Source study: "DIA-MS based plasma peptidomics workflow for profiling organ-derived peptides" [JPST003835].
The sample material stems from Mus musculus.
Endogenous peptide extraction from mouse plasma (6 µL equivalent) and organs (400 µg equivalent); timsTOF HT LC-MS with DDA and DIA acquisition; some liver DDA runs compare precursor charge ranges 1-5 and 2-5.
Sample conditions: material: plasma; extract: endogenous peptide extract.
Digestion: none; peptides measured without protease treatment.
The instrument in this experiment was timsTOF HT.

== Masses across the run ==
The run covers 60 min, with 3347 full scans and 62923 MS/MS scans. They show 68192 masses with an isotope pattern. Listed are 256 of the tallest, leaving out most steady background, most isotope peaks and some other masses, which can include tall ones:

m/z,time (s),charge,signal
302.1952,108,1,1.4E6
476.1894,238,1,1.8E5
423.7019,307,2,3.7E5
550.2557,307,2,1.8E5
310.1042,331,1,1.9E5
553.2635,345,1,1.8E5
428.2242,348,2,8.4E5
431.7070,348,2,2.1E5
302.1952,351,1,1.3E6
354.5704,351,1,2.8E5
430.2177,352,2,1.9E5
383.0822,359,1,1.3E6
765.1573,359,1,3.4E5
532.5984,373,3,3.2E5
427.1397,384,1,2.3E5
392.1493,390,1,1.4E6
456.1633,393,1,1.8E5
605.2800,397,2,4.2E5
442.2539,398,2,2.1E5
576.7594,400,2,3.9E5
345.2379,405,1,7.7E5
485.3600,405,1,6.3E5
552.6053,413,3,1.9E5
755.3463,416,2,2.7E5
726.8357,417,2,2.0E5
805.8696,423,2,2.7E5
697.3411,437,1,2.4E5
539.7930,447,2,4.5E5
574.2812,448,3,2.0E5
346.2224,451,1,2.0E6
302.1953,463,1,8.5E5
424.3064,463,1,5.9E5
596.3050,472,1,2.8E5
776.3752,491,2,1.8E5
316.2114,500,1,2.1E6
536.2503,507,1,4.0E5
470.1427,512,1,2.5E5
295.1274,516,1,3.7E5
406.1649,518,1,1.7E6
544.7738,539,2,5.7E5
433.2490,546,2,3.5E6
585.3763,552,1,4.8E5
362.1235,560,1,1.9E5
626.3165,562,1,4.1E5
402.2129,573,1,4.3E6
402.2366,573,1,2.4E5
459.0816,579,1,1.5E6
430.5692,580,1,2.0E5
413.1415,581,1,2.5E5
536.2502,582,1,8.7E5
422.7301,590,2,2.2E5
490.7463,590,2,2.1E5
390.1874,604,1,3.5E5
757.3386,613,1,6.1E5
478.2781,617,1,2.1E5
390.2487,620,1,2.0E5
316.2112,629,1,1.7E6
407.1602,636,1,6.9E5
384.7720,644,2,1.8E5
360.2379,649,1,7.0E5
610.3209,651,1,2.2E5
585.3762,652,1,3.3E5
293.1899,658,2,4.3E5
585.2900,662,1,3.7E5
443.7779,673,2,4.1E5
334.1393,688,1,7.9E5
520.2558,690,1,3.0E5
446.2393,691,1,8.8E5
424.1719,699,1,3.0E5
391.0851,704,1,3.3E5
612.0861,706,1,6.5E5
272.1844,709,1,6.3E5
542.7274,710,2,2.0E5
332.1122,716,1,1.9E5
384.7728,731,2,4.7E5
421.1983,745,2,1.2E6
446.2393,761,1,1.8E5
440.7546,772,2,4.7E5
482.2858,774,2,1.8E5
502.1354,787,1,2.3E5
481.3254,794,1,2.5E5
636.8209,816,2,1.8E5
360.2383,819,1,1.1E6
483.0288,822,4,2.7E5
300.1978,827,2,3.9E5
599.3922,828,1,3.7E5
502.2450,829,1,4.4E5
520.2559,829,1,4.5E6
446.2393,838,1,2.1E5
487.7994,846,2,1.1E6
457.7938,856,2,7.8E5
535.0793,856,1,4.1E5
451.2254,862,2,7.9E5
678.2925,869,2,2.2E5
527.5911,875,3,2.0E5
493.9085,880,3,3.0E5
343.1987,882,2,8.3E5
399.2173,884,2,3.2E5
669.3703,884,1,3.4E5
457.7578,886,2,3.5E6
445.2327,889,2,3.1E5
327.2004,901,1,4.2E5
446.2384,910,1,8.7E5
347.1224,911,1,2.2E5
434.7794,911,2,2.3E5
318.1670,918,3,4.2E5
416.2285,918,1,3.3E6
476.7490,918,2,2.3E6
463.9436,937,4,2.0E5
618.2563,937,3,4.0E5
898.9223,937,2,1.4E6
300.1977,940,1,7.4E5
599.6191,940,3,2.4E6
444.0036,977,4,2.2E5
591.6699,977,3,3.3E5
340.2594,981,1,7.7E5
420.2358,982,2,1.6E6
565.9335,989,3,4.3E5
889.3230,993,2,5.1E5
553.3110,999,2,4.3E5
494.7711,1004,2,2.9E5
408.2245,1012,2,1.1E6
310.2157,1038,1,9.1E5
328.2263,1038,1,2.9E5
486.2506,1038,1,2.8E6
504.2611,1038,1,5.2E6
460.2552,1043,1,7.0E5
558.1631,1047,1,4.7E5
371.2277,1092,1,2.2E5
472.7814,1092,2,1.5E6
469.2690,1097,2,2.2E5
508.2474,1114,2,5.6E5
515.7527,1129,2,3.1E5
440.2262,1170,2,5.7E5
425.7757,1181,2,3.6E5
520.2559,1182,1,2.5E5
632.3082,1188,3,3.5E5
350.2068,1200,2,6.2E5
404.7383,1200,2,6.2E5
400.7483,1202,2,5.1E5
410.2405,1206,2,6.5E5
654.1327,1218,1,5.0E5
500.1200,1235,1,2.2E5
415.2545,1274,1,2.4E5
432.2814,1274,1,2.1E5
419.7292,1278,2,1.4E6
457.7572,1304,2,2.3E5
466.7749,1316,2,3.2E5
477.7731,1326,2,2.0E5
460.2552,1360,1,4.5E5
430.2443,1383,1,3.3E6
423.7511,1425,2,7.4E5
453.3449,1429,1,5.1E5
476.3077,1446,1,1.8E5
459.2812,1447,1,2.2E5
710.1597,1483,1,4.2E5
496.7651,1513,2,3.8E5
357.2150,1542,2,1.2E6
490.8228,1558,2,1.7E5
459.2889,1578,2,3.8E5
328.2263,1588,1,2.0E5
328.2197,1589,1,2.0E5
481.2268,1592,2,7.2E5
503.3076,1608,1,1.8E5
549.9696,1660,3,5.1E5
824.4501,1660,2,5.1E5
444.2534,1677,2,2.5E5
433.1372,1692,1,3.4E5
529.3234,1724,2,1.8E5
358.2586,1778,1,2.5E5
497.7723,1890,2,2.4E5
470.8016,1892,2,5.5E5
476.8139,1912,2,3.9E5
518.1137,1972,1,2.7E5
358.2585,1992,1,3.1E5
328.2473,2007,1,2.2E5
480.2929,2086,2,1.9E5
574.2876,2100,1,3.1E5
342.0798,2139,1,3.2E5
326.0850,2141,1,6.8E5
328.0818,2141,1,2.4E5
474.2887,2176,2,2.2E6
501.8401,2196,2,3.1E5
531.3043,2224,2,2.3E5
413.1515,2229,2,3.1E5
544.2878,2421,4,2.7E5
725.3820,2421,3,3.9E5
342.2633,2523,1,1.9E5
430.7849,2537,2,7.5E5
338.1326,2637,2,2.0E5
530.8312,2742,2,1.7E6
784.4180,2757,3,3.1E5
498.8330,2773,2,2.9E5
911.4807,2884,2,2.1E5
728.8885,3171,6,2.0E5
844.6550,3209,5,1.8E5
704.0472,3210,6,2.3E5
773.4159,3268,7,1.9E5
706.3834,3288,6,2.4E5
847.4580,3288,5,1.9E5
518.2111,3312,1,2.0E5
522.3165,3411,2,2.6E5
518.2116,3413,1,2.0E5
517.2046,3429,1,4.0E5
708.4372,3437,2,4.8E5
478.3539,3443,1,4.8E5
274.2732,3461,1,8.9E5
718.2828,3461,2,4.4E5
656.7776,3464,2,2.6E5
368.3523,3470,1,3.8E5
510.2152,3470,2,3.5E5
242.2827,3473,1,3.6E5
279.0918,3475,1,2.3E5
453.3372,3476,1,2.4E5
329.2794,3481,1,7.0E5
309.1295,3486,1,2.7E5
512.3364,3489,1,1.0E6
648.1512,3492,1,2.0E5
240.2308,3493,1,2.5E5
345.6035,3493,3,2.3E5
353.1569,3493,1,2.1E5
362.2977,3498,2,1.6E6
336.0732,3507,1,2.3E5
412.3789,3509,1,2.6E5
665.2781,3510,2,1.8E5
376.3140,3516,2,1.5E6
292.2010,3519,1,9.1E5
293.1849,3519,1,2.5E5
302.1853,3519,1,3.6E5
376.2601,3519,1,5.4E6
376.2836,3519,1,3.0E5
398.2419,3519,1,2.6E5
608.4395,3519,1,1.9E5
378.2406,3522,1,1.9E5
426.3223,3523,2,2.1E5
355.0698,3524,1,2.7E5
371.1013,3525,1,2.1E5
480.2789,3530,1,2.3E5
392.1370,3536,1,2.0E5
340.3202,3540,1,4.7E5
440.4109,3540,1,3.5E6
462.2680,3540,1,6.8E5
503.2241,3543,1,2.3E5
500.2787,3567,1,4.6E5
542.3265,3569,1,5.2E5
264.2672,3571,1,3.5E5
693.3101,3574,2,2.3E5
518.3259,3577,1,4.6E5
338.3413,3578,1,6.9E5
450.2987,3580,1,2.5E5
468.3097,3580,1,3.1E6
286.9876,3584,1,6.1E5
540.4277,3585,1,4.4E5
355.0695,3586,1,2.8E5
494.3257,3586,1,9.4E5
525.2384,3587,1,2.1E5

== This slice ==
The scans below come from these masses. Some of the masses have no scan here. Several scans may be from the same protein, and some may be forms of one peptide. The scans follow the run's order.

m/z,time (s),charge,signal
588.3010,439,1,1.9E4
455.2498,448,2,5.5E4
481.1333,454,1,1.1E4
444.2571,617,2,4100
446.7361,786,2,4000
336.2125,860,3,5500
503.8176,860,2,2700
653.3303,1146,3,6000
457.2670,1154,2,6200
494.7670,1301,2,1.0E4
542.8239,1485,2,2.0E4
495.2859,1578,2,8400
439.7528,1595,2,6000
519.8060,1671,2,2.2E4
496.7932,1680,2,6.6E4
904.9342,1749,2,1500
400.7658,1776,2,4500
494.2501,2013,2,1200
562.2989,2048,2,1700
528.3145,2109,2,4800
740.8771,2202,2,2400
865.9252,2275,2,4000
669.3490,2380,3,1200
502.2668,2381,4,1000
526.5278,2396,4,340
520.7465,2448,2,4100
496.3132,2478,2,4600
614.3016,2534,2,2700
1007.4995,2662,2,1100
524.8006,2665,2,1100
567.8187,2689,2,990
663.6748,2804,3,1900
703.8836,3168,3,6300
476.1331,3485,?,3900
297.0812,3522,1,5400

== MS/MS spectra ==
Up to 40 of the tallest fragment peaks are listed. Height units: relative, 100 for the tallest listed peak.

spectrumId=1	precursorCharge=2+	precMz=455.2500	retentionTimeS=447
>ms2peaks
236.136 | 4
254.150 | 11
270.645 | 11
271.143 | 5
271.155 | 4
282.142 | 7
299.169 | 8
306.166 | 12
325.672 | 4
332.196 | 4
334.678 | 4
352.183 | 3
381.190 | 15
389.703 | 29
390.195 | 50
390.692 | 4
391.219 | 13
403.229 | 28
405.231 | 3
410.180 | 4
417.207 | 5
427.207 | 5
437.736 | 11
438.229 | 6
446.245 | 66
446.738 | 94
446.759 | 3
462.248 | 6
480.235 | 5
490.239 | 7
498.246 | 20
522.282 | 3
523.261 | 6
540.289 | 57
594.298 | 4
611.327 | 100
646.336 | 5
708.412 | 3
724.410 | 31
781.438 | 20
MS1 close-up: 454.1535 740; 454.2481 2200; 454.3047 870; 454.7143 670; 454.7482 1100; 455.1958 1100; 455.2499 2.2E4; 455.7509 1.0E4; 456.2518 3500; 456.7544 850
Fragment matches: 403.23: y3 +RDL; 540.29: y4 +H; 270.65: y4++; 611.33: y5 +A; 306.17: y5++; 724.41: y6 +I; 781.44: y7 +G; 391.22: y7++; 299.17: b3 +QGI; 389.70: b7++; 522.28: y4-H2O; 523.26: y4-NH3; 594.30: y5-NH3; 282.14: b3-NH3; 490.24: b5-NH3; 646.34: b6-NH3; 381.19: b7-NH3++; 446.25: parent-H2O++; 446.74: parent-NH3++
Likeliest peptide: QGIAHRDL (very high, 99%)
Protein: Serine/threonine-protein kinase PINK1, mitochondrial (Pink1, Q99MQ3)

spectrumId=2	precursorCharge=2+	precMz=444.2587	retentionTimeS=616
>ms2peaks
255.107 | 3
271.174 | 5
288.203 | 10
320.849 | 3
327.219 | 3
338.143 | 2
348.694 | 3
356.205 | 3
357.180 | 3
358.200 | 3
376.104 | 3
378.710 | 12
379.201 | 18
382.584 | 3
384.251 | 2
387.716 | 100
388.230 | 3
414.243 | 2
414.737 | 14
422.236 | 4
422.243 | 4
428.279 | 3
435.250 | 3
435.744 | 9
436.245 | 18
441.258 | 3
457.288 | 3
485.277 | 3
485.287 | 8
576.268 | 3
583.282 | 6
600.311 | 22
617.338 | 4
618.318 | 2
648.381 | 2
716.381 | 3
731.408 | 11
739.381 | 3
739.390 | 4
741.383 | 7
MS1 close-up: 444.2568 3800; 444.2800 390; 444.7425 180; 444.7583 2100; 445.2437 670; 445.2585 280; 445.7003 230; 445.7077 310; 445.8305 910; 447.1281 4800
Fragment matches: 288.20: y2 +RI; 618.32: y6; 731.41: y7 +L; 327.22: b3 +RLG; 485.29: b5 +AS; 600.31: b6 +D; 378.71: b7++ +R; 271.17: y2-NH3; 583.28: b6-NH3; 739.38: b7-NH3; 457.29: a5; 435.25: parent-H2O++; 435.74: parent-NH3++
Likeliest peptide: RLGASDRI (moderate, 75%); else RGLGTDRL (very low, 10%)

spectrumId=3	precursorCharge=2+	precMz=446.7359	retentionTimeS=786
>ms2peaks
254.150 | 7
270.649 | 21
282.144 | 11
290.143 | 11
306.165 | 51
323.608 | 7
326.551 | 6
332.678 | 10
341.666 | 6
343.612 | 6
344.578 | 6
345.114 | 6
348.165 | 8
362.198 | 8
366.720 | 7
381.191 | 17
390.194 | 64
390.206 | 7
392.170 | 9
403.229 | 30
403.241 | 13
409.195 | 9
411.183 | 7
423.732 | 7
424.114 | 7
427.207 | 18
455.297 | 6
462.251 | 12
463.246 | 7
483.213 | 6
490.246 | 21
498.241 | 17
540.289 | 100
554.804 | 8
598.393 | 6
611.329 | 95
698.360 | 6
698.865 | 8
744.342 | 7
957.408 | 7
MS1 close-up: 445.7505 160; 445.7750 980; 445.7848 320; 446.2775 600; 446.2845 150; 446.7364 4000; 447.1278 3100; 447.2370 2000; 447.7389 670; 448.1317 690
Compared with scan 1, the neutral mass is about 17.03 Da lighter. The peaks in common include that scan's y3, y4, y4++, y5 and y5++. Moved by the same mass, divided by the ion's charge: that scan's b3 to 282.14, b7++ to 381.19.
Fragment matches: 403.23: y3 +RDL; 540.29: y4 +H; 270.65: y4++; 611.33: y5 +A; 306.17: y5++; 282.14: b3 +[-17.0265]-QGI; 490.25: b5 +AH; 381.19: b7++ +RD; 744.34: b7-NH3; 254.15: a3; 409.20: int HRD
Likeliest peptide: [-17.0265]-QGIAHRDL (very high, 98%)
Protein: Serine/threonine-protein kinase PINK1, mitochondrial (Pink1, Q99MQ3)

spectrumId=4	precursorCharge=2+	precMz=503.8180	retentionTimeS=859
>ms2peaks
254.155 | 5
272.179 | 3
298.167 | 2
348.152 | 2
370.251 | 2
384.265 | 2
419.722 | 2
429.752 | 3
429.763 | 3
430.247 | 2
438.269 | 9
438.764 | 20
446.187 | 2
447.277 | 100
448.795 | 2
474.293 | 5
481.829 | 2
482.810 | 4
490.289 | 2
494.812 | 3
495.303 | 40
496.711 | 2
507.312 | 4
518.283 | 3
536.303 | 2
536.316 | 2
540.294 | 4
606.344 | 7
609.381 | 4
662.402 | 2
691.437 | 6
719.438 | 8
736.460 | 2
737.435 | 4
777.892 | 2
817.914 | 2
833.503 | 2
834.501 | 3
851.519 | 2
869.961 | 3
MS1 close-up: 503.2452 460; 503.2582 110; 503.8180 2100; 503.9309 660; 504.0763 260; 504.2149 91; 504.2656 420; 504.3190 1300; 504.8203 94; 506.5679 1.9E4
Fragment matches: 609.38: y5; 606.34: b6; 719.44: b7 +I; 438.27: b8++ +R; 384.27: y3-NH3; 833.50: y8-NH3; 518.28: b5-NH3; 429.75: b8-NH3++; 691.44: a7; 494.81: parent-H2O++; 495.30: parent-NH3++
Likeliest peptide: RGLAHAIRL (very high, 98%)
Protein: Glutathione S-transferase Mu 2 (Gstm2, P15626) (or a close relative)

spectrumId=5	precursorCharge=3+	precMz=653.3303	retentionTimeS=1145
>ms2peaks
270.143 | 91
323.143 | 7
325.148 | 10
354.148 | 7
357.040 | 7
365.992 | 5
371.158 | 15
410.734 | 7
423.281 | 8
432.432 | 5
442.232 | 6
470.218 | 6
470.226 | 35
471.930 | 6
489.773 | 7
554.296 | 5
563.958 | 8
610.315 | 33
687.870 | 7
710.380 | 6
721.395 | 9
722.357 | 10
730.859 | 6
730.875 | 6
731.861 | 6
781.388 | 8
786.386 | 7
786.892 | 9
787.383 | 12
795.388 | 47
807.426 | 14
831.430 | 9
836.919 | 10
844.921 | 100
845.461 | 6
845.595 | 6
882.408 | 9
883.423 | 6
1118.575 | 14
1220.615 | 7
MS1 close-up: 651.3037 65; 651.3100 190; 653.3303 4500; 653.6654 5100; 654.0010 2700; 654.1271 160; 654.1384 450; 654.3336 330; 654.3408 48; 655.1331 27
Fragment matches: 270.14: y3 +PGP; 323.14: b3 +NHA; 807.43: b8; 1118.58: b11 +PDV; 610.32: b12++ +T; 730.86: b15++ +PGS; 795.39: b16++ +E; 844.92: b17++ +V; 730.88: y15-NH3++; 722.36: b15-NH3++; 786.39: b16-H2O++; 371.16: int PGSE; 470.23: int PGSEV; 786.89: b16-H2O++ isotope
Likeliest peptide: NHAASRVAPDVTPGSEVPGP (high, 90%)
Protein: Cyclic AMP-responsive element-binding protein 3-like protein 3 (Creb3l3, Q91XE9)

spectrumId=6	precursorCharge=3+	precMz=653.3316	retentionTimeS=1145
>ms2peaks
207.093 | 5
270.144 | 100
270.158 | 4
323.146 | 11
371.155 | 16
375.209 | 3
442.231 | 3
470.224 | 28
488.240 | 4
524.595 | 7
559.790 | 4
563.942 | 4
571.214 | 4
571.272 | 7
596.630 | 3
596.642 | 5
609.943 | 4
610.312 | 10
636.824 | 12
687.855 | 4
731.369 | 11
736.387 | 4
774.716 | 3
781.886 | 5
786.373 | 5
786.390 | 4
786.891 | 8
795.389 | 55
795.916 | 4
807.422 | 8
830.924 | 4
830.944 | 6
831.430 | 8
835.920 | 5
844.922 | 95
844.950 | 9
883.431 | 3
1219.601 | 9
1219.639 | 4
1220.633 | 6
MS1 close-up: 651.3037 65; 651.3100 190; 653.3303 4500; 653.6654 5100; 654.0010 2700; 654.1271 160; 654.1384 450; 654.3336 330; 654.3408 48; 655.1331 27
Same precursor as scan 5 and at about the same time. Recurring here: scan 5's b3, b8, b12++, b16++, b17++ and y3.
Fragment matches: 270.14: y3 +PGP; 323.15: b3 +NHA; 736.39: b7; 807.42: b8 +A; 559.79: b11++ +PDV; 1219.60: b12 +T; 610.31: b12++; 795.39: b16++; 844.92: b17++ +V; 786.39: b16-H2O++; 835.92: b17-H2O++; 371.16: int PGSE; 470.22: int PGSEV; 786.89: b16-H2O++ isotope
Likeliest peptide: NHAASRVAPDVTPGSEVPGP (high, 90%)
Protein: Cyclic AMP-responsive element-binding protein 3-like protein 3 (Creb3l3, Q91XE9)

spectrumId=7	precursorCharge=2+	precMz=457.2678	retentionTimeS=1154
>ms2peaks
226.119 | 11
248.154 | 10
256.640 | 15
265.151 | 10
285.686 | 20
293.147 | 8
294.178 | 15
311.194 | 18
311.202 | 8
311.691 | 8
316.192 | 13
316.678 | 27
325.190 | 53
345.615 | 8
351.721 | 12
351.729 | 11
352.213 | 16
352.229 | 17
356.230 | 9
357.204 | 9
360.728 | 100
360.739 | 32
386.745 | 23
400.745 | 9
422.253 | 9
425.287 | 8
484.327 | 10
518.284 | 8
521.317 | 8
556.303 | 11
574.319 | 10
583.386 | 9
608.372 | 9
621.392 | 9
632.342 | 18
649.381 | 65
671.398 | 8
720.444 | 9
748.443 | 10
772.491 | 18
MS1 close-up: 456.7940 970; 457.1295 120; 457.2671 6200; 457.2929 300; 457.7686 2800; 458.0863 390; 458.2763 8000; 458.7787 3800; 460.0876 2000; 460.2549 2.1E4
Fragment matches: 265.15: y2 +VF; 649.38: b5; 325.19: b5++; 748.44: b6 +V; 632.34: b5-NH3; 316.19: b5-H2O++; 316.68: b5-NH3++
Likeliest peptide: HRLLEVF (low, 55%)

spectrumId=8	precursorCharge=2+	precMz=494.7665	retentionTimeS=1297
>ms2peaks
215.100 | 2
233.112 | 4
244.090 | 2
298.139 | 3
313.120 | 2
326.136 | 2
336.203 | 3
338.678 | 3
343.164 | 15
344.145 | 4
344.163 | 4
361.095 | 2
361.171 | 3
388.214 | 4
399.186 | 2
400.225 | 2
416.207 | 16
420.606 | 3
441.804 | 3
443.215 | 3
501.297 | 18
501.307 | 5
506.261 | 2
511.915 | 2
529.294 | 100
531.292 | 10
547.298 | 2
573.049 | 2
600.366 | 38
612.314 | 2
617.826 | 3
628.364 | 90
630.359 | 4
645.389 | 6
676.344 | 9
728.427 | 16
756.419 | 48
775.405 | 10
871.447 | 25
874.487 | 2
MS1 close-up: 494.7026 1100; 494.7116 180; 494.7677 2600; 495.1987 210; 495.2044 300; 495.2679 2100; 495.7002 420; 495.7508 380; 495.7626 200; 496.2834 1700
Fragment matches: 233.11: y2 +DV; 361.17: y3 +Q; 775.41: y7; 416.21: b4; 529.29: b5 +L; 628.36: b6 +V; 756.42: b7 +Q; 871.45: b8 +D; 215.10: y2-H2O; 343.16: y3-H2O; 344.15: y3-NH3; 443.22: y4-NH3; 399.19: b4-NH3; 388.21: a4; 501.30: a5; 600.37: a6; 728.43: a7
Likeliest peptide: RGAMLVQDV (very high, 99%)
Protein: Uncharacterized protein (1810009N02Rik, Q9D927)

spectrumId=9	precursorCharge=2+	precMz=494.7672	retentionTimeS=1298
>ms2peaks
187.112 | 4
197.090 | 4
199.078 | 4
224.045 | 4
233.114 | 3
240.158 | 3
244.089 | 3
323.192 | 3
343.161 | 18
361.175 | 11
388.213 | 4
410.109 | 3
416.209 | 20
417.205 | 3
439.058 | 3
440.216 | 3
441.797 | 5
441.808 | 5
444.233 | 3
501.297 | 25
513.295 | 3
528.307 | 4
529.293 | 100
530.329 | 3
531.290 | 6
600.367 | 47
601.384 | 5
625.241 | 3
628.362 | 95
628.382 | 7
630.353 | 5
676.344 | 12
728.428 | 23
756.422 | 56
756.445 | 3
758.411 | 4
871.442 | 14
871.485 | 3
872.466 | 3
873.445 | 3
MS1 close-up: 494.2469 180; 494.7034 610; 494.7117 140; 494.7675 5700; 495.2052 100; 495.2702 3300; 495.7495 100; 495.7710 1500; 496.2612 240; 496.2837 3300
The same precursor as scan 8 and at about the same time. The peaks in common include that scan's b4, b5, b6, b7, b8, y2 and y3.
Fragment matches: 233.11: y2 +DV; 361.18: y3 +Q; 416.21: b4; 529.29: b5 +L; 628.36: b6 +V; 756.42: b7 +Q; 871.44: b8 +D; 343.16: y3-H2O; 388.21: a4; 501.30: a5; 600.37: a6; 728.43: a7
Likeliest peptide: RGAMLVQDV (very high, 99%)
Protein: Uncharacterized protein (1810009N02Rik, Q9D927)

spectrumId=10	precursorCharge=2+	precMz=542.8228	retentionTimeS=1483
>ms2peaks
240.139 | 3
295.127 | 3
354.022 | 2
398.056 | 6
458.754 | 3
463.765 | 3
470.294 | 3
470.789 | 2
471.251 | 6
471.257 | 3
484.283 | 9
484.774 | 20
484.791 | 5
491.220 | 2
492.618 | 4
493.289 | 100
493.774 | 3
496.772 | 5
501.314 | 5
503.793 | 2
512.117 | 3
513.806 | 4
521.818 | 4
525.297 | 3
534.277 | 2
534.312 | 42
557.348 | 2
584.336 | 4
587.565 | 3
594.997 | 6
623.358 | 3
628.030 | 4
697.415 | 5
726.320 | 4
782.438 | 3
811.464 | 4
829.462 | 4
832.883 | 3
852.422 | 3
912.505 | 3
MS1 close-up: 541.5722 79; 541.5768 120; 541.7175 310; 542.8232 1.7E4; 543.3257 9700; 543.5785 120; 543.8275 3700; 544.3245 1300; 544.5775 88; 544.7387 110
Fragment matches: 501.31: y4; 471.25: b4; 584.34: b5 +I; 697.42: b6 +L; 811.46: b7 +N; 484.28: b8++ +R; 534.31: parent-NH3++
Likeliest peptide: RGAWILNRV (very high, 99%)
Protein: Flavin-containing monooxygenase 5 (Fmo5, P97872)

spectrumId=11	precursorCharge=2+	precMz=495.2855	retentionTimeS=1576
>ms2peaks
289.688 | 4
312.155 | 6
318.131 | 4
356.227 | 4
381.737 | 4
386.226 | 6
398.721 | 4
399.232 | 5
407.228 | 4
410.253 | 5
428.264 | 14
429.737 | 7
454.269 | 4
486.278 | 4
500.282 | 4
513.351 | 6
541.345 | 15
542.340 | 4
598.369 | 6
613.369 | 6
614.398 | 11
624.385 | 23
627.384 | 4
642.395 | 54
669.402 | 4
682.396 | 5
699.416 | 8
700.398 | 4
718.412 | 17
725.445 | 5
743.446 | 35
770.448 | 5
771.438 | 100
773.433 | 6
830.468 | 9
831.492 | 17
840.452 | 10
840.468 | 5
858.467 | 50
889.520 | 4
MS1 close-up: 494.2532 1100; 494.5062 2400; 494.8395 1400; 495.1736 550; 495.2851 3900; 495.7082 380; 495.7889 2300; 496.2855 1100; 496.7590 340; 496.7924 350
Fragment matches: 718.41: y6; 831.49: y7 +I; 428.26: b4; 541.35: b5 +L; 642.40: b6 +T; 771.44: b7 +E; 386.23: b7++; 858.47: b8 +S; 429.74: b8++; 700.40: y6-H2O; 410.25: b4-H2O; 624.39: b6-H2O; 840.45: b8-H2O; 513.35: a5; 614.40: a6; 743.45: a7; 486.28: parent-H2O++; 318.13: int TES; 500.28: int RLTE
Likeliest peptide: TGIRLTESL (very high, 99%)
Protein: Methionine synthase (Mtr, A6H5Y3)

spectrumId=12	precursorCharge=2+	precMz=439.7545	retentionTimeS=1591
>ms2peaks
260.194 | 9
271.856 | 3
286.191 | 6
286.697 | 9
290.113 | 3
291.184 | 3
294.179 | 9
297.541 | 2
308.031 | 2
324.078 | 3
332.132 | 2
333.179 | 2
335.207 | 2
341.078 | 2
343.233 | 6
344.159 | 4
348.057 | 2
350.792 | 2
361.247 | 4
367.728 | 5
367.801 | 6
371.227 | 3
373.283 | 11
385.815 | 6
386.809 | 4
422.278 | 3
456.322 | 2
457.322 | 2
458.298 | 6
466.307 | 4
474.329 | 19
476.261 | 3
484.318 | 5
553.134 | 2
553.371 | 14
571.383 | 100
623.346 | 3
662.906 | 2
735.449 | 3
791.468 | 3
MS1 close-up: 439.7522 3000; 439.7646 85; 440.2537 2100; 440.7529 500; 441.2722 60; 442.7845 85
Fragment matches: 260.19: y2 +KI; 373.28: y3 +L; 474.33: y4 +T; 571.38: y5 +P; 367.73: y6++ +Y; 791.47: y7 +G; 456.32: y4-H2O; 553.37: y5-H2O; 290.11: b3-H2O; 343.23: int TLK
Likeliest peptide: SGYPTLKI (low, 50%); else SGYPTIKI (low, 50%)
Protein: Protein disulfide-isomerase A4 (Pdia4, P08003) (or a close relative)

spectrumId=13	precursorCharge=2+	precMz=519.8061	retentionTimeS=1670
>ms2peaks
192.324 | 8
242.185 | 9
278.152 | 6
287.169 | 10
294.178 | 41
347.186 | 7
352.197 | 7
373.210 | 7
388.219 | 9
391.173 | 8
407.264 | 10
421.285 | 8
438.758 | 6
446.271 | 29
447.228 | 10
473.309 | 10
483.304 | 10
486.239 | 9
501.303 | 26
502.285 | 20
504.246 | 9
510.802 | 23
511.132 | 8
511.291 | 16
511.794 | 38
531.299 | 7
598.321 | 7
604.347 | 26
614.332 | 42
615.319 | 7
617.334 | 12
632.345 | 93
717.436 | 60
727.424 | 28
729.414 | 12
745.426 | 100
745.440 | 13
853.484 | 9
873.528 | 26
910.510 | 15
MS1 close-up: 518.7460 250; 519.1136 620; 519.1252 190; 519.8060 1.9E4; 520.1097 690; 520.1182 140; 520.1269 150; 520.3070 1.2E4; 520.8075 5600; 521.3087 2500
Fragment matches: 294.18: y2 +KF; 407.26: y3 +I; 853.48: y7; 910.51: y8 +G; 287.17: b3 +KGT; 388.22: b4 +T; 501.30: b5 +L; 632.35: b6 +M; 745.43: b7 +I; 373.21: b7++; 873.53: b8 +K; 614.33: b6-H2O; 615.32: b6-NH3; 727.42: b7-H2O; 473.31: a5; 604.35: a6; 717.44: a7; 510.80: parent-H2O++; 511.29: parent-NH3++; 242.19: int IK; 447.23: int TTLM
Likeliest peptide: KGTTLMIKF (very high, 99%)
Protein: Trafficking protein particle complex subunit 5 (Trappc5, Q9CQA1)

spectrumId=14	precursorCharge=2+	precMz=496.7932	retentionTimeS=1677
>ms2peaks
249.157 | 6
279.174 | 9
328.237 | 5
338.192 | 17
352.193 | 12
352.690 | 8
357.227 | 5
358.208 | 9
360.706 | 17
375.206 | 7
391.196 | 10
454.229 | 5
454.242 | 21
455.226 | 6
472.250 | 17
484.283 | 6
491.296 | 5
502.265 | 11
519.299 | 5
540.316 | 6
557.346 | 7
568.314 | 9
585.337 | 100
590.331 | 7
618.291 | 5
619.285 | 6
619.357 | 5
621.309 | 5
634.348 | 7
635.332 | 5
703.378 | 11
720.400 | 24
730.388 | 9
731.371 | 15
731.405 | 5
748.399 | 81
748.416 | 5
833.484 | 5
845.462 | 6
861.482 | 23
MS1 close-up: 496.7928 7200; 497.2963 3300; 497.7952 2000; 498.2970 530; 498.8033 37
Fragment matches: 358.21: b4; 472.25: b5 +N; 585.34: b6 +L; 748.40: b7 +Y; 861.48: b8 +I; 454.24: b5-H2O; 455.23: b5-NH3; 568.31: b6-NH3; 730.39: b7-H2O; 731.37: b7-NH3; 720.40: a7; 833.48: a8; 391.20: int NLY
Likeliest peptide: TGAKNLYII (high, 85%)
Protein: Large ribosomal subunit protein uL14 (Rpl23, P62830)

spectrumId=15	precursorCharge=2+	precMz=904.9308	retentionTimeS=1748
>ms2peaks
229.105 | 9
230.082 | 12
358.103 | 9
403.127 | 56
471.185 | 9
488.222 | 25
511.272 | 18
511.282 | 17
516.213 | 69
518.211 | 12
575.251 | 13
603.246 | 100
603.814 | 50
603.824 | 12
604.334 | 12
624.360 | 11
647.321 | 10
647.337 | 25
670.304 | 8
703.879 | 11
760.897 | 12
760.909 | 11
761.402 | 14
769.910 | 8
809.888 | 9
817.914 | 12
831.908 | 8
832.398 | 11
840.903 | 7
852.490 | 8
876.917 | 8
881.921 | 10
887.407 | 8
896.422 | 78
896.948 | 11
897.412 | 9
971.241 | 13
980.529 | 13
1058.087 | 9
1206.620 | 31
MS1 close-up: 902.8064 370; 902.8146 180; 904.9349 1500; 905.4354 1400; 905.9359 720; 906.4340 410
Fragment matches: 511.27: y4; 624.36: y5 +L; 980.53: y8 +EVQ; 1206.62: y10 +PE; 603.81: y10++; 647.34: y11++ +S; 703.88: y12++ +L; 760.90: y13++ +N; 403.13: b3 +[+42.0106]-MDN; 516.21: b4 +L; 603.25: b5 +S; 831.91: b14++; 809.89: y14-NH3++; 488.22: a4; 575.25: a5; 896.42: parent-NH3++; 761.40: y13++ isotope
Likeliest peptide: [+42.0106]-MDNLSPEEVQLRAHQ (very high, 99%)
Protein: Synaptosomal-associated protein 23 (Snap23, O09044)

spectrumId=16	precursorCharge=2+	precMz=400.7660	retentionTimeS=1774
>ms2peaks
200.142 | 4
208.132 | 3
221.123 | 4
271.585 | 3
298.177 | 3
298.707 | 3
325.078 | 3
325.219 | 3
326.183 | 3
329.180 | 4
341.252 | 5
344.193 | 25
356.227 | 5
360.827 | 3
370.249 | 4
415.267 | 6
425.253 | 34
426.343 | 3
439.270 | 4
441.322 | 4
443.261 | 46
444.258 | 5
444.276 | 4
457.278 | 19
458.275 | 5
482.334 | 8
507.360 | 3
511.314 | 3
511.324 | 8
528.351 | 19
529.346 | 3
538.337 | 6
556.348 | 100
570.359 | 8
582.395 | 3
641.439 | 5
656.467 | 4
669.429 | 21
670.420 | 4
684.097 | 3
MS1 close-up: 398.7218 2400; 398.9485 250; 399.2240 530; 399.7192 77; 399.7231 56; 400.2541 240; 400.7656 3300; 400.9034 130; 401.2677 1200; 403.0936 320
Fragment matches: 656.47: y6; 344.19: b4; 443.26: b5 +V; 556.35: b6 +L; 669.43: b7 +L; 326.18: b4-H2O; 425.25: b5-H2O; 538.34: b6-H2O; 415.27: a5; 528.35: a6; 641.44: a7; 341.25: int KVL; 356.23: int GAKV
Likeliest peptide: SGAKVLLL (high, 90%); else SQKVLLL (very low, 5%)
Protein: Palmitoleoyl-protein carboxylesterase NOTUM (Notum, Q8R116)

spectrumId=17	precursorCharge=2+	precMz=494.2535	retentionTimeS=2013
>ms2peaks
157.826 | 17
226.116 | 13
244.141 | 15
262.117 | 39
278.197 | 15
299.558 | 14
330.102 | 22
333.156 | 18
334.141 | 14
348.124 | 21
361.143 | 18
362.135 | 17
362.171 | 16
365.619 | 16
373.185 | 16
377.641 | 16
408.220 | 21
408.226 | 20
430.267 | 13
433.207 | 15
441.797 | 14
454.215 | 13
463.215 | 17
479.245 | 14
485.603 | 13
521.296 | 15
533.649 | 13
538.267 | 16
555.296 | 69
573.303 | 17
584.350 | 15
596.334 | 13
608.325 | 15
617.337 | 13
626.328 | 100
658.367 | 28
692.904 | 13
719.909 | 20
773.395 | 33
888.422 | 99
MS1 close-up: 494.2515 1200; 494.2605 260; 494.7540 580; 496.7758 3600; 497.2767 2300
Fragment matches: 408.23: y3 +NKF; 555.30: y4 +F; 626.33: y5 +A; 773.40: y6 +F; 888.42: y7 +D; 362.17: b3 +VDF; 433.21: b4 +A; 538.27: y4-NH3; 262.12: int FN; 333.16: int AFN; 334.14: int DFA
Likeliest peptide: VDFAFNKF (very high, 99%)
Protein: Integrin beta-5 (Itgb5, O70309)

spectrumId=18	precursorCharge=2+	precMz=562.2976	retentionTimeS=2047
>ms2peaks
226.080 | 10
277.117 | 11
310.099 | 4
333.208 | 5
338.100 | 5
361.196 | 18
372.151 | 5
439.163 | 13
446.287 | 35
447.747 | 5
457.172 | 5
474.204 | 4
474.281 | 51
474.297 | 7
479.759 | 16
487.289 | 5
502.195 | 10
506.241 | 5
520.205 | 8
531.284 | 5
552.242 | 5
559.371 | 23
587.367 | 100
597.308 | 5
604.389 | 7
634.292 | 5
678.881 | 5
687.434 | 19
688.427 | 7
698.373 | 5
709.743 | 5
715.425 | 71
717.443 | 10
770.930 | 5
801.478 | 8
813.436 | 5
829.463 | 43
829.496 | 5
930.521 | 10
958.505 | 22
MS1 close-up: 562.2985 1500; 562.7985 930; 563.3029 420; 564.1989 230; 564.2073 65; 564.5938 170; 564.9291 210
Fragment matches: 361.20: b3 +RGF; 474.28: b4 +L; 587.37: b5 +L; 715.43: b6 +Q; 829.46: b7 +N; 958.51: b8 +E; 479.76: b8++; 277.12: y2-H2O; 520.21: y4-NH3; 333.21: a3; 446.29: a4; 559.37: a5; 372.15: int QNE
Likeliest peptide: RGFLLQNEF (very high, 99%)
Protein: Mucolipin-1 (Mcoln1, Q99J21)

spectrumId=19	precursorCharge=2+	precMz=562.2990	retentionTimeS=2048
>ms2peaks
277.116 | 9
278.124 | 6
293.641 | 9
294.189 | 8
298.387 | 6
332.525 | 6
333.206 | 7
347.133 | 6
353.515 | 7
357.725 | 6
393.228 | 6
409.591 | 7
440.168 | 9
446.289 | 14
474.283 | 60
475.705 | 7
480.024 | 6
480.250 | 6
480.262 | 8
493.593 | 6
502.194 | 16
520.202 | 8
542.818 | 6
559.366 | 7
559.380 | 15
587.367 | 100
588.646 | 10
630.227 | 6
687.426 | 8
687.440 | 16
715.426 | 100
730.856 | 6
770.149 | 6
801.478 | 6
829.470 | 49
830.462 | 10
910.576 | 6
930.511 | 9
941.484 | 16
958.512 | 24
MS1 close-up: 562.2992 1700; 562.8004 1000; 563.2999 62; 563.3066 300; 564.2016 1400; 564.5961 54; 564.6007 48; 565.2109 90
Same precursor as scan 18 and at about the same time. The peaks in common include that scan's b4, b5, b6, b7 and b8.
Fragment matches: 474.28: b4; 587.37: b5 +L; 294.19: b5++; 715.43: b6 +Q; 829.47: b7 +N; 958.51: b8 +E; 277.12: y2-H2O; 520.20: y4-NH3; 941.48: b8-NH3; 333.21: a3; 446.29: a4; 801.48: a7; 930.51: a8
Likeliest peptide: RGFLLQNEF (very high, 99%)
Protein: Mucolipin-1 (Mcoln1, Q99J21)

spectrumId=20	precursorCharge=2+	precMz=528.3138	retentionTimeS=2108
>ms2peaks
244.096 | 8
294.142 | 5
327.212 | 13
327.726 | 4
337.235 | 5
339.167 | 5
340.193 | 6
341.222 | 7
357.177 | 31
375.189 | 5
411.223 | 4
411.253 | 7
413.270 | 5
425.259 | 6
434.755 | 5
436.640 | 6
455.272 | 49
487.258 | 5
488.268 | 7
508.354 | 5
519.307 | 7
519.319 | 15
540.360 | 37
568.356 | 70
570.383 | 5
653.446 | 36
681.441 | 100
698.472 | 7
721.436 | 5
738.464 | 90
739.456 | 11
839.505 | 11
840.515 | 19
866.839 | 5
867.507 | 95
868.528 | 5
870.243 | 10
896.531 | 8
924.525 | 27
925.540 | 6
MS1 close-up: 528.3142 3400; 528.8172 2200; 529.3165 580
Fragment matches: 375.19: y4; 488.27: y5 +L; 327.21: b3 +RGL; 455.27: b4 +Q; 568.36: b5 +L; 681.44: b6 +L; 341.22: b6++; 738.46: b7 +G; 867.51: b8 +E; 924.53: b9 +G; 357.18: y4-H2O; 721.44: b7-NH3; 425.26: b8-H2O++; 540.36: a5; 653.45: a6; 839.51: a8; 896.53: a9; 519.31: parent-H2O++
Likeliest peptide: RGLQLLGEGL (very high, 99%)
Protein: NACHT, LRR and PYD domains-containing protein 12 (Nlrp12, E9Q5R7)

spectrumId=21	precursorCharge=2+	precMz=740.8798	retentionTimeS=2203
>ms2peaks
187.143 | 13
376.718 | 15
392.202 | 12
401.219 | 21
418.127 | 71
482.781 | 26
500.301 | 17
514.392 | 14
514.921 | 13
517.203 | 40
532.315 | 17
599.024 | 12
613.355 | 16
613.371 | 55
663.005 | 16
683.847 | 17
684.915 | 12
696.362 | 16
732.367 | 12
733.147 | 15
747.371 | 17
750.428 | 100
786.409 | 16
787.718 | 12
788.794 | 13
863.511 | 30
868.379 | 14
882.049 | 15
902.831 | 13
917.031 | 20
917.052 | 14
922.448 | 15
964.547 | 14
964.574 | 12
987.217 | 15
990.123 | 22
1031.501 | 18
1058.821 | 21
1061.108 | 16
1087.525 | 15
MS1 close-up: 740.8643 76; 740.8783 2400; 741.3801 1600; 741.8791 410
Fragment matches: 401.22: y3 +ERP; 613.37: y5 +IV; 750.43: y6 +H; 863.51: y7 +L; 964.55: y8 +T; 482.78: y8++; 532.32: y9++ +V; 418.13: b3 +[+42.0106]-MED; 517.20: b4 +V; 868.38: b7 +TLH; 732.37: parent-NH3++
Likeliest peptide: [+42.0106]-MEDVTLHIVERP (very high, 99%)
Protein: Caveolae-associated protein 1 (Cavin1, O54724)

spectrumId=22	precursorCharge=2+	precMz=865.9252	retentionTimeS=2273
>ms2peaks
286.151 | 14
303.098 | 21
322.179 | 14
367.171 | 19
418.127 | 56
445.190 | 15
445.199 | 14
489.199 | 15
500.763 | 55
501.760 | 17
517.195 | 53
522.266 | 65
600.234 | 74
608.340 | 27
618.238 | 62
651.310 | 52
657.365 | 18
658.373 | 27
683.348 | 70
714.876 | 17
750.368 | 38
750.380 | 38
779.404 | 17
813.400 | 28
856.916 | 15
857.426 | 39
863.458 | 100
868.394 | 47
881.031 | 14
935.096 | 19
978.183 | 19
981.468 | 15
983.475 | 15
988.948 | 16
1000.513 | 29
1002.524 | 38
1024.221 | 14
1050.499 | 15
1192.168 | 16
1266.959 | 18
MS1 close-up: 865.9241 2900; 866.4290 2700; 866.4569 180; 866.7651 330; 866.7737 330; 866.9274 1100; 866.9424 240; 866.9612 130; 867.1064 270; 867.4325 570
Compared with scan 21, this peptide measures about 250.09 Da heavier. The peaks in common include that scan's b3, b4 and b7. Moved by the same mass, divided by the ion's charge: scan 21's y3 to 651.31 (y5 here), y5 to 863.46 (y7 here), y6 to 1000.51 (y8 here), y9++ to 657.37 (y11++ here).
Fragment matches: 522.27: y4; 651.31: y5 +E; 750.38: y6 +V; 863.46: y7 +I; 1000.51: y8 +H; 500.76: y8++; 657.37: y11++ +VTL; 714.88: y12++ +D; 779.40: y13++ +E; 303.10: b2 +[+42.0106]-ME; 418.13: b3 +D; 517.20: b4 +V; 618.24: b5 +T; 868.39: b7 +LH; 981.47: b8 +I; 683.35: b11++ +VER; 813.40: b13++ +PY; 600.23: b5-H2O; 489.20: a4; 856.92: parent-H2O++; 286.15: int ER; 445.19: int EDVT
Likeliest peptide: [+42.0106]-MEDVTLHIVERPYS (very high, 99%)
Protein: Caveolae-associated protein 1 (Cavin1, O54724)

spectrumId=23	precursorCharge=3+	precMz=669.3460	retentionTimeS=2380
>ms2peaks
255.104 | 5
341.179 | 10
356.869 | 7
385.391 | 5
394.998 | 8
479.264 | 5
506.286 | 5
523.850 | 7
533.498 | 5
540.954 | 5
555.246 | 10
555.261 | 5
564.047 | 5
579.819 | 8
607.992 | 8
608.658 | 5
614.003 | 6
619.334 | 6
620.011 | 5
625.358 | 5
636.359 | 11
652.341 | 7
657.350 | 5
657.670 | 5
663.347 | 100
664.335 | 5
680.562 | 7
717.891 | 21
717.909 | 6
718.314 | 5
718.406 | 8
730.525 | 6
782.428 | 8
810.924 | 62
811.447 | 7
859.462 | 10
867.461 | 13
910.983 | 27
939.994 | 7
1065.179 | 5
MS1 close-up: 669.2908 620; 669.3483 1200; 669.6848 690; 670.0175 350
Fragment matches: 506.29: y8++; 579.82: y9++ +F; 636.36: y10++ +L; 717.89: y11++ +Y; 810.92: y13++ +GE; 867.46: y14++ +L; 910.98: y15++ +S; 555.25: b6-NH3; 859.46: b15-H2O++; 663.35: parent-H2O+++
Likeliest peptide: QGSLGEYLFERLTLKHD (high, 90%)
Protein: Ferritin light chain 1 (Ftl1, P29391)

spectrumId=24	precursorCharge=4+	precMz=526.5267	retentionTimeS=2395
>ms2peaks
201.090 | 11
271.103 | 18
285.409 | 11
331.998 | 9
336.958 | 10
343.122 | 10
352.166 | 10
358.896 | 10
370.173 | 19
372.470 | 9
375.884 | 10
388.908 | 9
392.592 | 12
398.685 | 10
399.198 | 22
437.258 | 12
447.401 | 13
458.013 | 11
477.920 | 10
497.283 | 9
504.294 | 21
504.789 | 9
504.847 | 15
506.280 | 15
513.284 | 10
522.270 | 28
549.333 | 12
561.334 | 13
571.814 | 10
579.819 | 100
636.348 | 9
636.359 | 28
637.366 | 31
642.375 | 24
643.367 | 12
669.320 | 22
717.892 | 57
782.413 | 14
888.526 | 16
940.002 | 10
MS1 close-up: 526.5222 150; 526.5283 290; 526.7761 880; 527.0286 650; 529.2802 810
Relative to scan 23, this peptide measures about 97.06 Da heavier. Shared peaks include that scan's y8++, y9++, y10++ and y11++.
Fragment matches: 271.10: y2 +HD; 399.20: y3 +K; 506.28: y8++; 579.82: y9++ +F; 636.36: y10++ +L; 717.89: y11++ +Y; 782.41: y12++ +E; 370.17: b4; 669.32: b7 +LGE; 497.28: y8-H2O++; 352.17: b4-H2O; 522.27: parent-NH3++++
Likeliest peptide: PQGSLGEYLFERLTLKHD (high, 90%)
Protein: Ferritin light chain 1 (Ftl1, P29391)

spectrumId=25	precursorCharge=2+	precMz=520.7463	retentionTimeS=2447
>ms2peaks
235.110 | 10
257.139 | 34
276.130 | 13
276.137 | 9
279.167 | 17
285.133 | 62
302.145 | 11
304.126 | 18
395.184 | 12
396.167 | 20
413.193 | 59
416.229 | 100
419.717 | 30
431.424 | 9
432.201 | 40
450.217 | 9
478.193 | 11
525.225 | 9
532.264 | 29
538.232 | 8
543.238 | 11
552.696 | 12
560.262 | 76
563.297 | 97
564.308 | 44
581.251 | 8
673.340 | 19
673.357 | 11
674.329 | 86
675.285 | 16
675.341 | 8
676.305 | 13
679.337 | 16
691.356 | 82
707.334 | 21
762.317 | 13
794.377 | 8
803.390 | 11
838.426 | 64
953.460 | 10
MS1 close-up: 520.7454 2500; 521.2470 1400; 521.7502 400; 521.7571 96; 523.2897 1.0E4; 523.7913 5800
Fragment matches: 279.17: y2 +FL; 416.23: y3 +H; 563.30: y4 +F; 691.36: y5 +Q; 838.43: y6 +F; 419.72: y6++; 953.46: y7 +D; 478.19: b4; 762.32: b6 +FH; 674.33: y5-NH3; 257.14: int FH-CO; 285.13: int FH; 413.19: int QFH; 432.20: int FHF; 538.23: int DFQF; 560.26: int FQFH
Likeliest peptide: SDFQFHFL (very high, 99%)
Protein: Ubiquitin carboxyl-terminal hydrolase 9X (Usp9x, P70398)

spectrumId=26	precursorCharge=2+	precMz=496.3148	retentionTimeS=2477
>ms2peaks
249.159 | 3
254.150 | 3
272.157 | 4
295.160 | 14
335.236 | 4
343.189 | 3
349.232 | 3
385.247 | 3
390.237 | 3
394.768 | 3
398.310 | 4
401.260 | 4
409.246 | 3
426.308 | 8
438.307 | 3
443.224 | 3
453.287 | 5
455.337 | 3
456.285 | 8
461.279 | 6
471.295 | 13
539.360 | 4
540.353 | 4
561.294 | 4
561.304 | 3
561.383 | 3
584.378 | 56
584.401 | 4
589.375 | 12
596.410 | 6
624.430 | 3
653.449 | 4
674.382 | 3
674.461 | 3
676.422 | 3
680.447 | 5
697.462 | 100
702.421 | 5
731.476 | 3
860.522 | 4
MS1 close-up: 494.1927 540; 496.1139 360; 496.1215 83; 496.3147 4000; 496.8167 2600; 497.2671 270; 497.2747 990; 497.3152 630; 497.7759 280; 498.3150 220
Fragment matches: 295.16: y2 +YL; 471.30: b5; 584.38: b6 +L; 697.46: b7 +L; 349.23: b7++; 860.52: b8 +Y; 390.24: y3-H2O; 453.29: b5-H2O; 680.45: b7-NH3
Likeliest peptide: TKAAVLLYL (low, 60%); else TGLKALLYL (very low, 20%)

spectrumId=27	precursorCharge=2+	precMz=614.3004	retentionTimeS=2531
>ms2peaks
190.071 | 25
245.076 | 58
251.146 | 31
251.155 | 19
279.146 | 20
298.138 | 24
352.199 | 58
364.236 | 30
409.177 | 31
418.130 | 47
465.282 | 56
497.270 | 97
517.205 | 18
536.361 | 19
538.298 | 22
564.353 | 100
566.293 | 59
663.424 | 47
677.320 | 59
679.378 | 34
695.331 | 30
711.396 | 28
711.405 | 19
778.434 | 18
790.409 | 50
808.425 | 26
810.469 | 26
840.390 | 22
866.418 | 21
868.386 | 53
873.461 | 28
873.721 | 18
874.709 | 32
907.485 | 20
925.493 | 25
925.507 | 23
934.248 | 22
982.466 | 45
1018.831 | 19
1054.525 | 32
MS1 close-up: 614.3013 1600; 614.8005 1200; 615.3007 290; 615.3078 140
Against scan 21, the neutral mass is about 253.16 Da lighter. Shared peaks include scan 21's b3, b4 and b7. Moved by the same mass: that scan's y6 to 497.27 (y4 here), y8 to 711.41 (y6 here).
Fragment matches: 497.27: y4; 711.41: y6 +TL; 810.47: y7 +V; 925.49: y8 +D; 1054.53: y9 +E; 418.13: b3 +[+42.0106]-MED; 517.21: b4 +V; 868.39: b7 +TLH; 907.49: y8-H2O; 840.39: a7; 352.20: int TLH; 364.24: int LHI; 465.28: int TLHI
Likeliest peptide: [+42.0106]-MEDVTLHIVE (very high, 99%)
Protein: Caveolae-associated protein 1 (Cavin1, O54724)

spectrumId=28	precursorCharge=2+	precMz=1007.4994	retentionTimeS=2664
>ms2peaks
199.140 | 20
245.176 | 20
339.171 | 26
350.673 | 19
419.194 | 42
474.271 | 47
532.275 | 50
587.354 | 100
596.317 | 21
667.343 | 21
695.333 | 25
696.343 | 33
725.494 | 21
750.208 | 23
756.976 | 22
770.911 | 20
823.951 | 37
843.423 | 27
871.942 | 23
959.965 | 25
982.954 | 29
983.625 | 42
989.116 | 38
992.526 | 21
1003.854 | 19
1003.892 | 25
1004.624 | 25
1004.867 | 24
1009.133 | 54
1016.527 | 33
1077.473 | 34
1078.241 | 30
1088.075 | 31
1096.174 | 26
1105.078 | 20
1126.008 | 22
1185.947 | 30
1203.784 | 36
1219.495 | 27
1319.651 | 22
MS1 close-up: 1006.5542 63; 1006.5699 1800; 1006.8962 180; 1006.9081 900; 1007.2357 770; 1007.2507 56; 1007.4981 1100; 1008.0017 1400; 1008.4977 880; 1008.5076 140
Fragment matches: 474.27: y4; 587.35: y5 +I; 1319.65: y12; 871.94: y15++ +FLY; 419.19: b4; 532.28: b5 +L; 695.33: b6 +Y; 667.34: a6
Likeliest peptide: DGVFLYFEDNAGVIVNNK (high, 90%)
Protein: Large ribosomal subunit protein uL14 (Rpl23, P62830)

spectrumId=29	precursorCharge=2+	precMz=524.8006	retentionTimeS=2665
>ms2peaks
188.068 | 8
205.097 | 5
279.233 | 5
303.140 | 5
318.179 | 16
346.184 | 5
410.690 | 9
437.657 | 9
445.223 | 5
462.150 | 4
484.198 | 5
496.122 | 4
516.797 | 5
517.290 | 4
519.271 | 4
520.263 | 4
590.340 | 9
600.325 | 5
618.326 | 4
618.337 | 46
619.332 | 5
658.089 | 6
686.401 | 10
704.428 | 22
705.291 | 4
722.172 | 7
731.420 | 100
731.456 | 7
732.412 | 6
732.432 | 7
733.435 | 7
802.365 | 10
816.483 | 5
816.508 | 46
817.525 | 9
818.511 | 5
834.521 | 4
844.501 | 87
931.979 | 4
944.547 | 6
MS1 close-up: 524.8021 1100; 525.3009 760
Fragment matches: 205.10: y1 +W; 318.18: y2 +L; 519.27: b5; 618.34: b6 +V; 731.42: b7 +L; 844.50: b8 +L; 445.22: b4-NH3; 600.33: b6-H2O; 590.34: a6; 816.51: a8
Likeliest peptide: RGTFGVLLW (high, 90%)
Protein: Glutathione S-transferase theta-2 (Gstt2, Q61133)

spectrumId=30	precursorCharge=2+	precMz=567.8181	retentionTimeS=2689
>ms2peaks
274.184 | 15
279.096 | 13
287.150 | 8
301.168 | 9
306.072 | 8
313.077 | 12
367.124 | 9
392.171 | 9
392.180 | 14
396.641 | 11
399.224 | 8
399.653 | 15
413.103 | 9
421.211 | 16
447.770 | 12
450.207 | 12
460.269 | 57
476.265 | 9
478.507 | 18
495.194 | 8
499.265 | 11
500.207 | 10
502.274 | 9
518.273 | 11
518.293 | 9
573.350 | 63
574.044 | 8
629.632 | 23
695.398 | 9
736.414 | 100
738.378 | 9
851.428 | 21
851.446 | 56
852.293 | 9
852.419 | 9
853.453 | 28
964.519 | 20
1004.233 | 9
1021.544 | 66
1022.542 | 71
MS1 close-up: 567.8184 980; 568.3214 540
Fragment matches: 274.18: y2 +RV; 460.27: y3 +W; 573.35: y4 +L; 736.41: y5 +Y; 851.45: y6 +D; 964.52: y7 +L; 1021.54: y8 +G; 399.22: b4; 502.27: y8-H2O++; 279.10: int DY; 392.18: int LDY; 1022.54: y8 isotope
Likeliest peptide: IGLDYLWRV (very high, 99%)
Protein: Ubiquitin carboxyl-terminal hydrolase 9X (Usp9x, P70398)

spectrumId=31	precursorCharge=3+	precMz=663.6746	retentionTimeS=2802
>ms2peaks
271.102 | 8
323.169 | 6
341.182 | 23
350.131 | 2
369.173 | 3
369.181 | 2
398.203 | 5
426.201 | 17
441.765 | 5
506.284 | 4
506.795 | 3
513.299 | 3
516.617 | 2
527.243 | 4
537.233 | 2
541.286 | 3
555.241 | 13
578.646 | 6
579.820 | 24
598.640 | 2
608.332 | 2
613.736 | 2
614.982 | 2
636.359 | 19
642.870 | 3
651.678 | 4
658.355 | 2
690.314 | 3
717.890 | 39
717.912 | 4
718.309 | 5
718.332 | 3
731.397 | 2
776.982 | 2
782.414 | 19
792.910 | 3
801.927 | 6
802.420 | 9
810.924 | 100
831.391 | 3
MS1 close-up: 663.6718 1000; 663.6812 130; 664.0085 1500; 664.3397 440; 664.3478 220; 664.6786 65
Relative to scan 23, this peptide measures about 17.01 Da lighter. Recurring here: scan 23's y8++, y9++, y10++, y11++ and y13++.
Fragment matches: 271.10: y2 +HD; 441.77: y7++; 506.28: y8++ +E; 579.82: y9++ +F; 636.36: y10++ +L; 717.89: y11++ +Y; 782.41: y12++ +E; 810.92: y13++ +G; 578.65: y14+++ +L; 369.18: b4; 426.20: b5 +G; 555.24: b6 +E; 718.31: b7 +Y; 831.39: b8 +L; 801.93: y13-H2O++; 802.42: y13-NH3++; 537.23: b6-H2O; 341.18: a4; 398.20: a5; 527.24: a6; 690.31: a7
Likeliest peptide: [-17.0265]-QGSLGEYLFERLTLKHD (very high, 99%)
Protein: Ferritin light chain 1 (Ftl1, P29391)

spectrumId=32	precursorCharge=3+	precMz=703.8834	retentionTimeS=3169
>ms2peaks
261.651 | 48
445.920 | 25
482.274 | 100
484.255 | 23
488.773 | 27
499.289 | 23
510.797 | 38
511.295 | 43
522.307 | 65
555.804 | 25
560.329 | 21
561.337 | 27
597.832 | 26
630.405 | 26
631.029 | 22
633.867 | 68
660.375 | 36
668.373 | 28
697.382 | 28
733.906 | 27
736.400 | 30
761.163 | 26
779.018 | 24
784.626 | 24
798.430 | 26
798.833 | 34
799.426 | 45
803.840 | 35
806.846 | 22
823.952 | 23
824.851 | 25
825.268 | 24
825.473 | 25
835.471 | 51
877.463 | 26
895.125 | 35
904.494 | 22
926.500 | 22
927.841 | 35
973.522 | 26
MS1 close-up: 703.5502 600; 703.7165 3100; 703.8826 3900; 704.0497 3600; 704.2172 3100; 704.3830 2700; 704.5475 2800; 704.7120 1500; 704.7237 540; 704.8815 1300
Fragment matches: none made
Likeliest peptide: not identified

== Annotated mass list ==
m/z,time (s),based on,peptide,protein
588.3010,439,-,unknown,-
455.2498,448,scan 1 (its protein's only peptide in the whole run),QGIAHRDL,Pink1 (rests on one peptide)
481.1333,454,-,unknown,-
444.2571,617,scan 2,RLGASDRI (uncertain),-
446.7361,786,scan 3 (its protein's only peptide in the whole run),[-17.0265]-QGIAHRDL,Pink1 (rests on one peptide)
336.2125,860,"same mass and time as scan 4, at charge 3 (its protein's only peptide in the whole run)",RGLAHAIRL,Gstm2 (or a close relative) (rests on one peptide)
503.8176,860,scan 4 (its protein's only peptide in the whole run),RGLAHAIRL,Gstm2 (or a close relative) (rests on one peptide)
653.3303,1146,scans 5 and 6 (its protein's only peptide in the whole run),NHAASRVAPDVTPGSEVPGP,Creb3l3 (rests on one peptide)
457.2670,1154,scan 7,HRLLEVF (uncertain),-
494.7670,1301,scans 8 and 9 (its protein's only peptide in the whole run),RGAMLVQDV,Uncharacterized protein (Q9D927) (rests on one peptide)
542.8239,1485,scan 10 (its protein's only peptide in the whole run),RGAWILNRV,Fmo5 (rests on one peptide)
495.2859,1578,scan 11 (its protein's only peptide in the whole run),TGIRLTESL,Mtr (rests on one peptide)
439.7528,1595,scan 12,SGYPTLKI (I or L uncertain),Pdia4 (or a close relative)
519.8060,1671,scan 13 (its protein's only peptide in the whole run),KGTTLMIKF,Trappc5 (rests on one peptide)
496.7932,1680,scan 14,TGAKNLYII,Rpl23
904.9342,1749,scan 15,[+42.0106]-MDNLSPEEVQLRAHQ,Snap23
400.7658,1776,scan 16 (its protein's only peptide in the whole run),SGAKVLLL,Notum (rests on one peptide)
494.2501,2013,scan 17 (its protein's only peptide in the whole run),VDFAFNKF,Itgb5 (rests on one peptide)
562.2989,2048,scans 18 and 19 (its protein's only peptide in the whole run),RGFLLQNEF,Mcoln1 (rests on one peptide)
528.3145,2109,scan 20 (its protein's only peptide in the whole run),RGLQLLGEGL,Nlrp12 (rests on one peptide)
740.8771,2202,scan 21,[+42.0106]-MEDVTLHIVERP,Cavin1
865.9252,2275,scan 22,[+42.0106]-MEDVTLHIVERPYS,Cavin1
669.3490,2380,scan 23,QGSLGEYLFERLTLKHD,Ftl1
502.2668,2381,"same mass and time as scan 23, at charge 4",QGSLGEYLFERLTLKHD,Ftl1
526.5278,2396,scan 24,PQGSLGEYLFERLTLKHD,Ftl1
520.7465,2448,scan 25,SDFQFHFL,Usp9x
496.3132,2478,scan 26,TKAAVLLYL (uncertain),-
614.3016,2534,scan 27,[+42.0106]-MEDVTLHIVE,Cavin1
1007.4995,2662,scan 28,DGVFLYFEDNAGVIVNNK,Rpl23
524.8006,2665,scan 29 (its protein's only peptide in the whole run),RGTFGVLLW,Gstt2 (rests on one peptide)
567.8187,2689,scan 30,IGLDYLWRV,Usp9x
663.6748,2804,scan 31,[-17.0265]-QGSLGEYLFERLTLKHD,Ftl1
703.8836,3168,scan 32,unknown,-
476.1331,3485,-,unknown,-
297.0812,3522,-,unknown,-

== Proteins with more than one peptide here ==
- Scans 14 and 28: 2 peptides of Large ribosomal subunit protein uL14 (Rpl23, P62830). These scans cover residues 32-40 and 92-109 of its 140 residues.
- Scans 21, 22 and 27: 3 peptides of Caveolae-associated protein 1 (Cavin1, O54724). These scans cover residues 1-14 of its 392 residues.
- Scans 23, 24 and 31: 2 peptides of Ferritin light chain 1 (Ftl1, P29391). These scans cover residues 166-183 of its 183 residues.
- Scans 25 and 30: 2 peptides of Ubiquitin carboxyl-terminal hydrolase 9X (Usp9x, P70398). These scans cover residues 769-777 and 1111-1118 of its 2559 residues.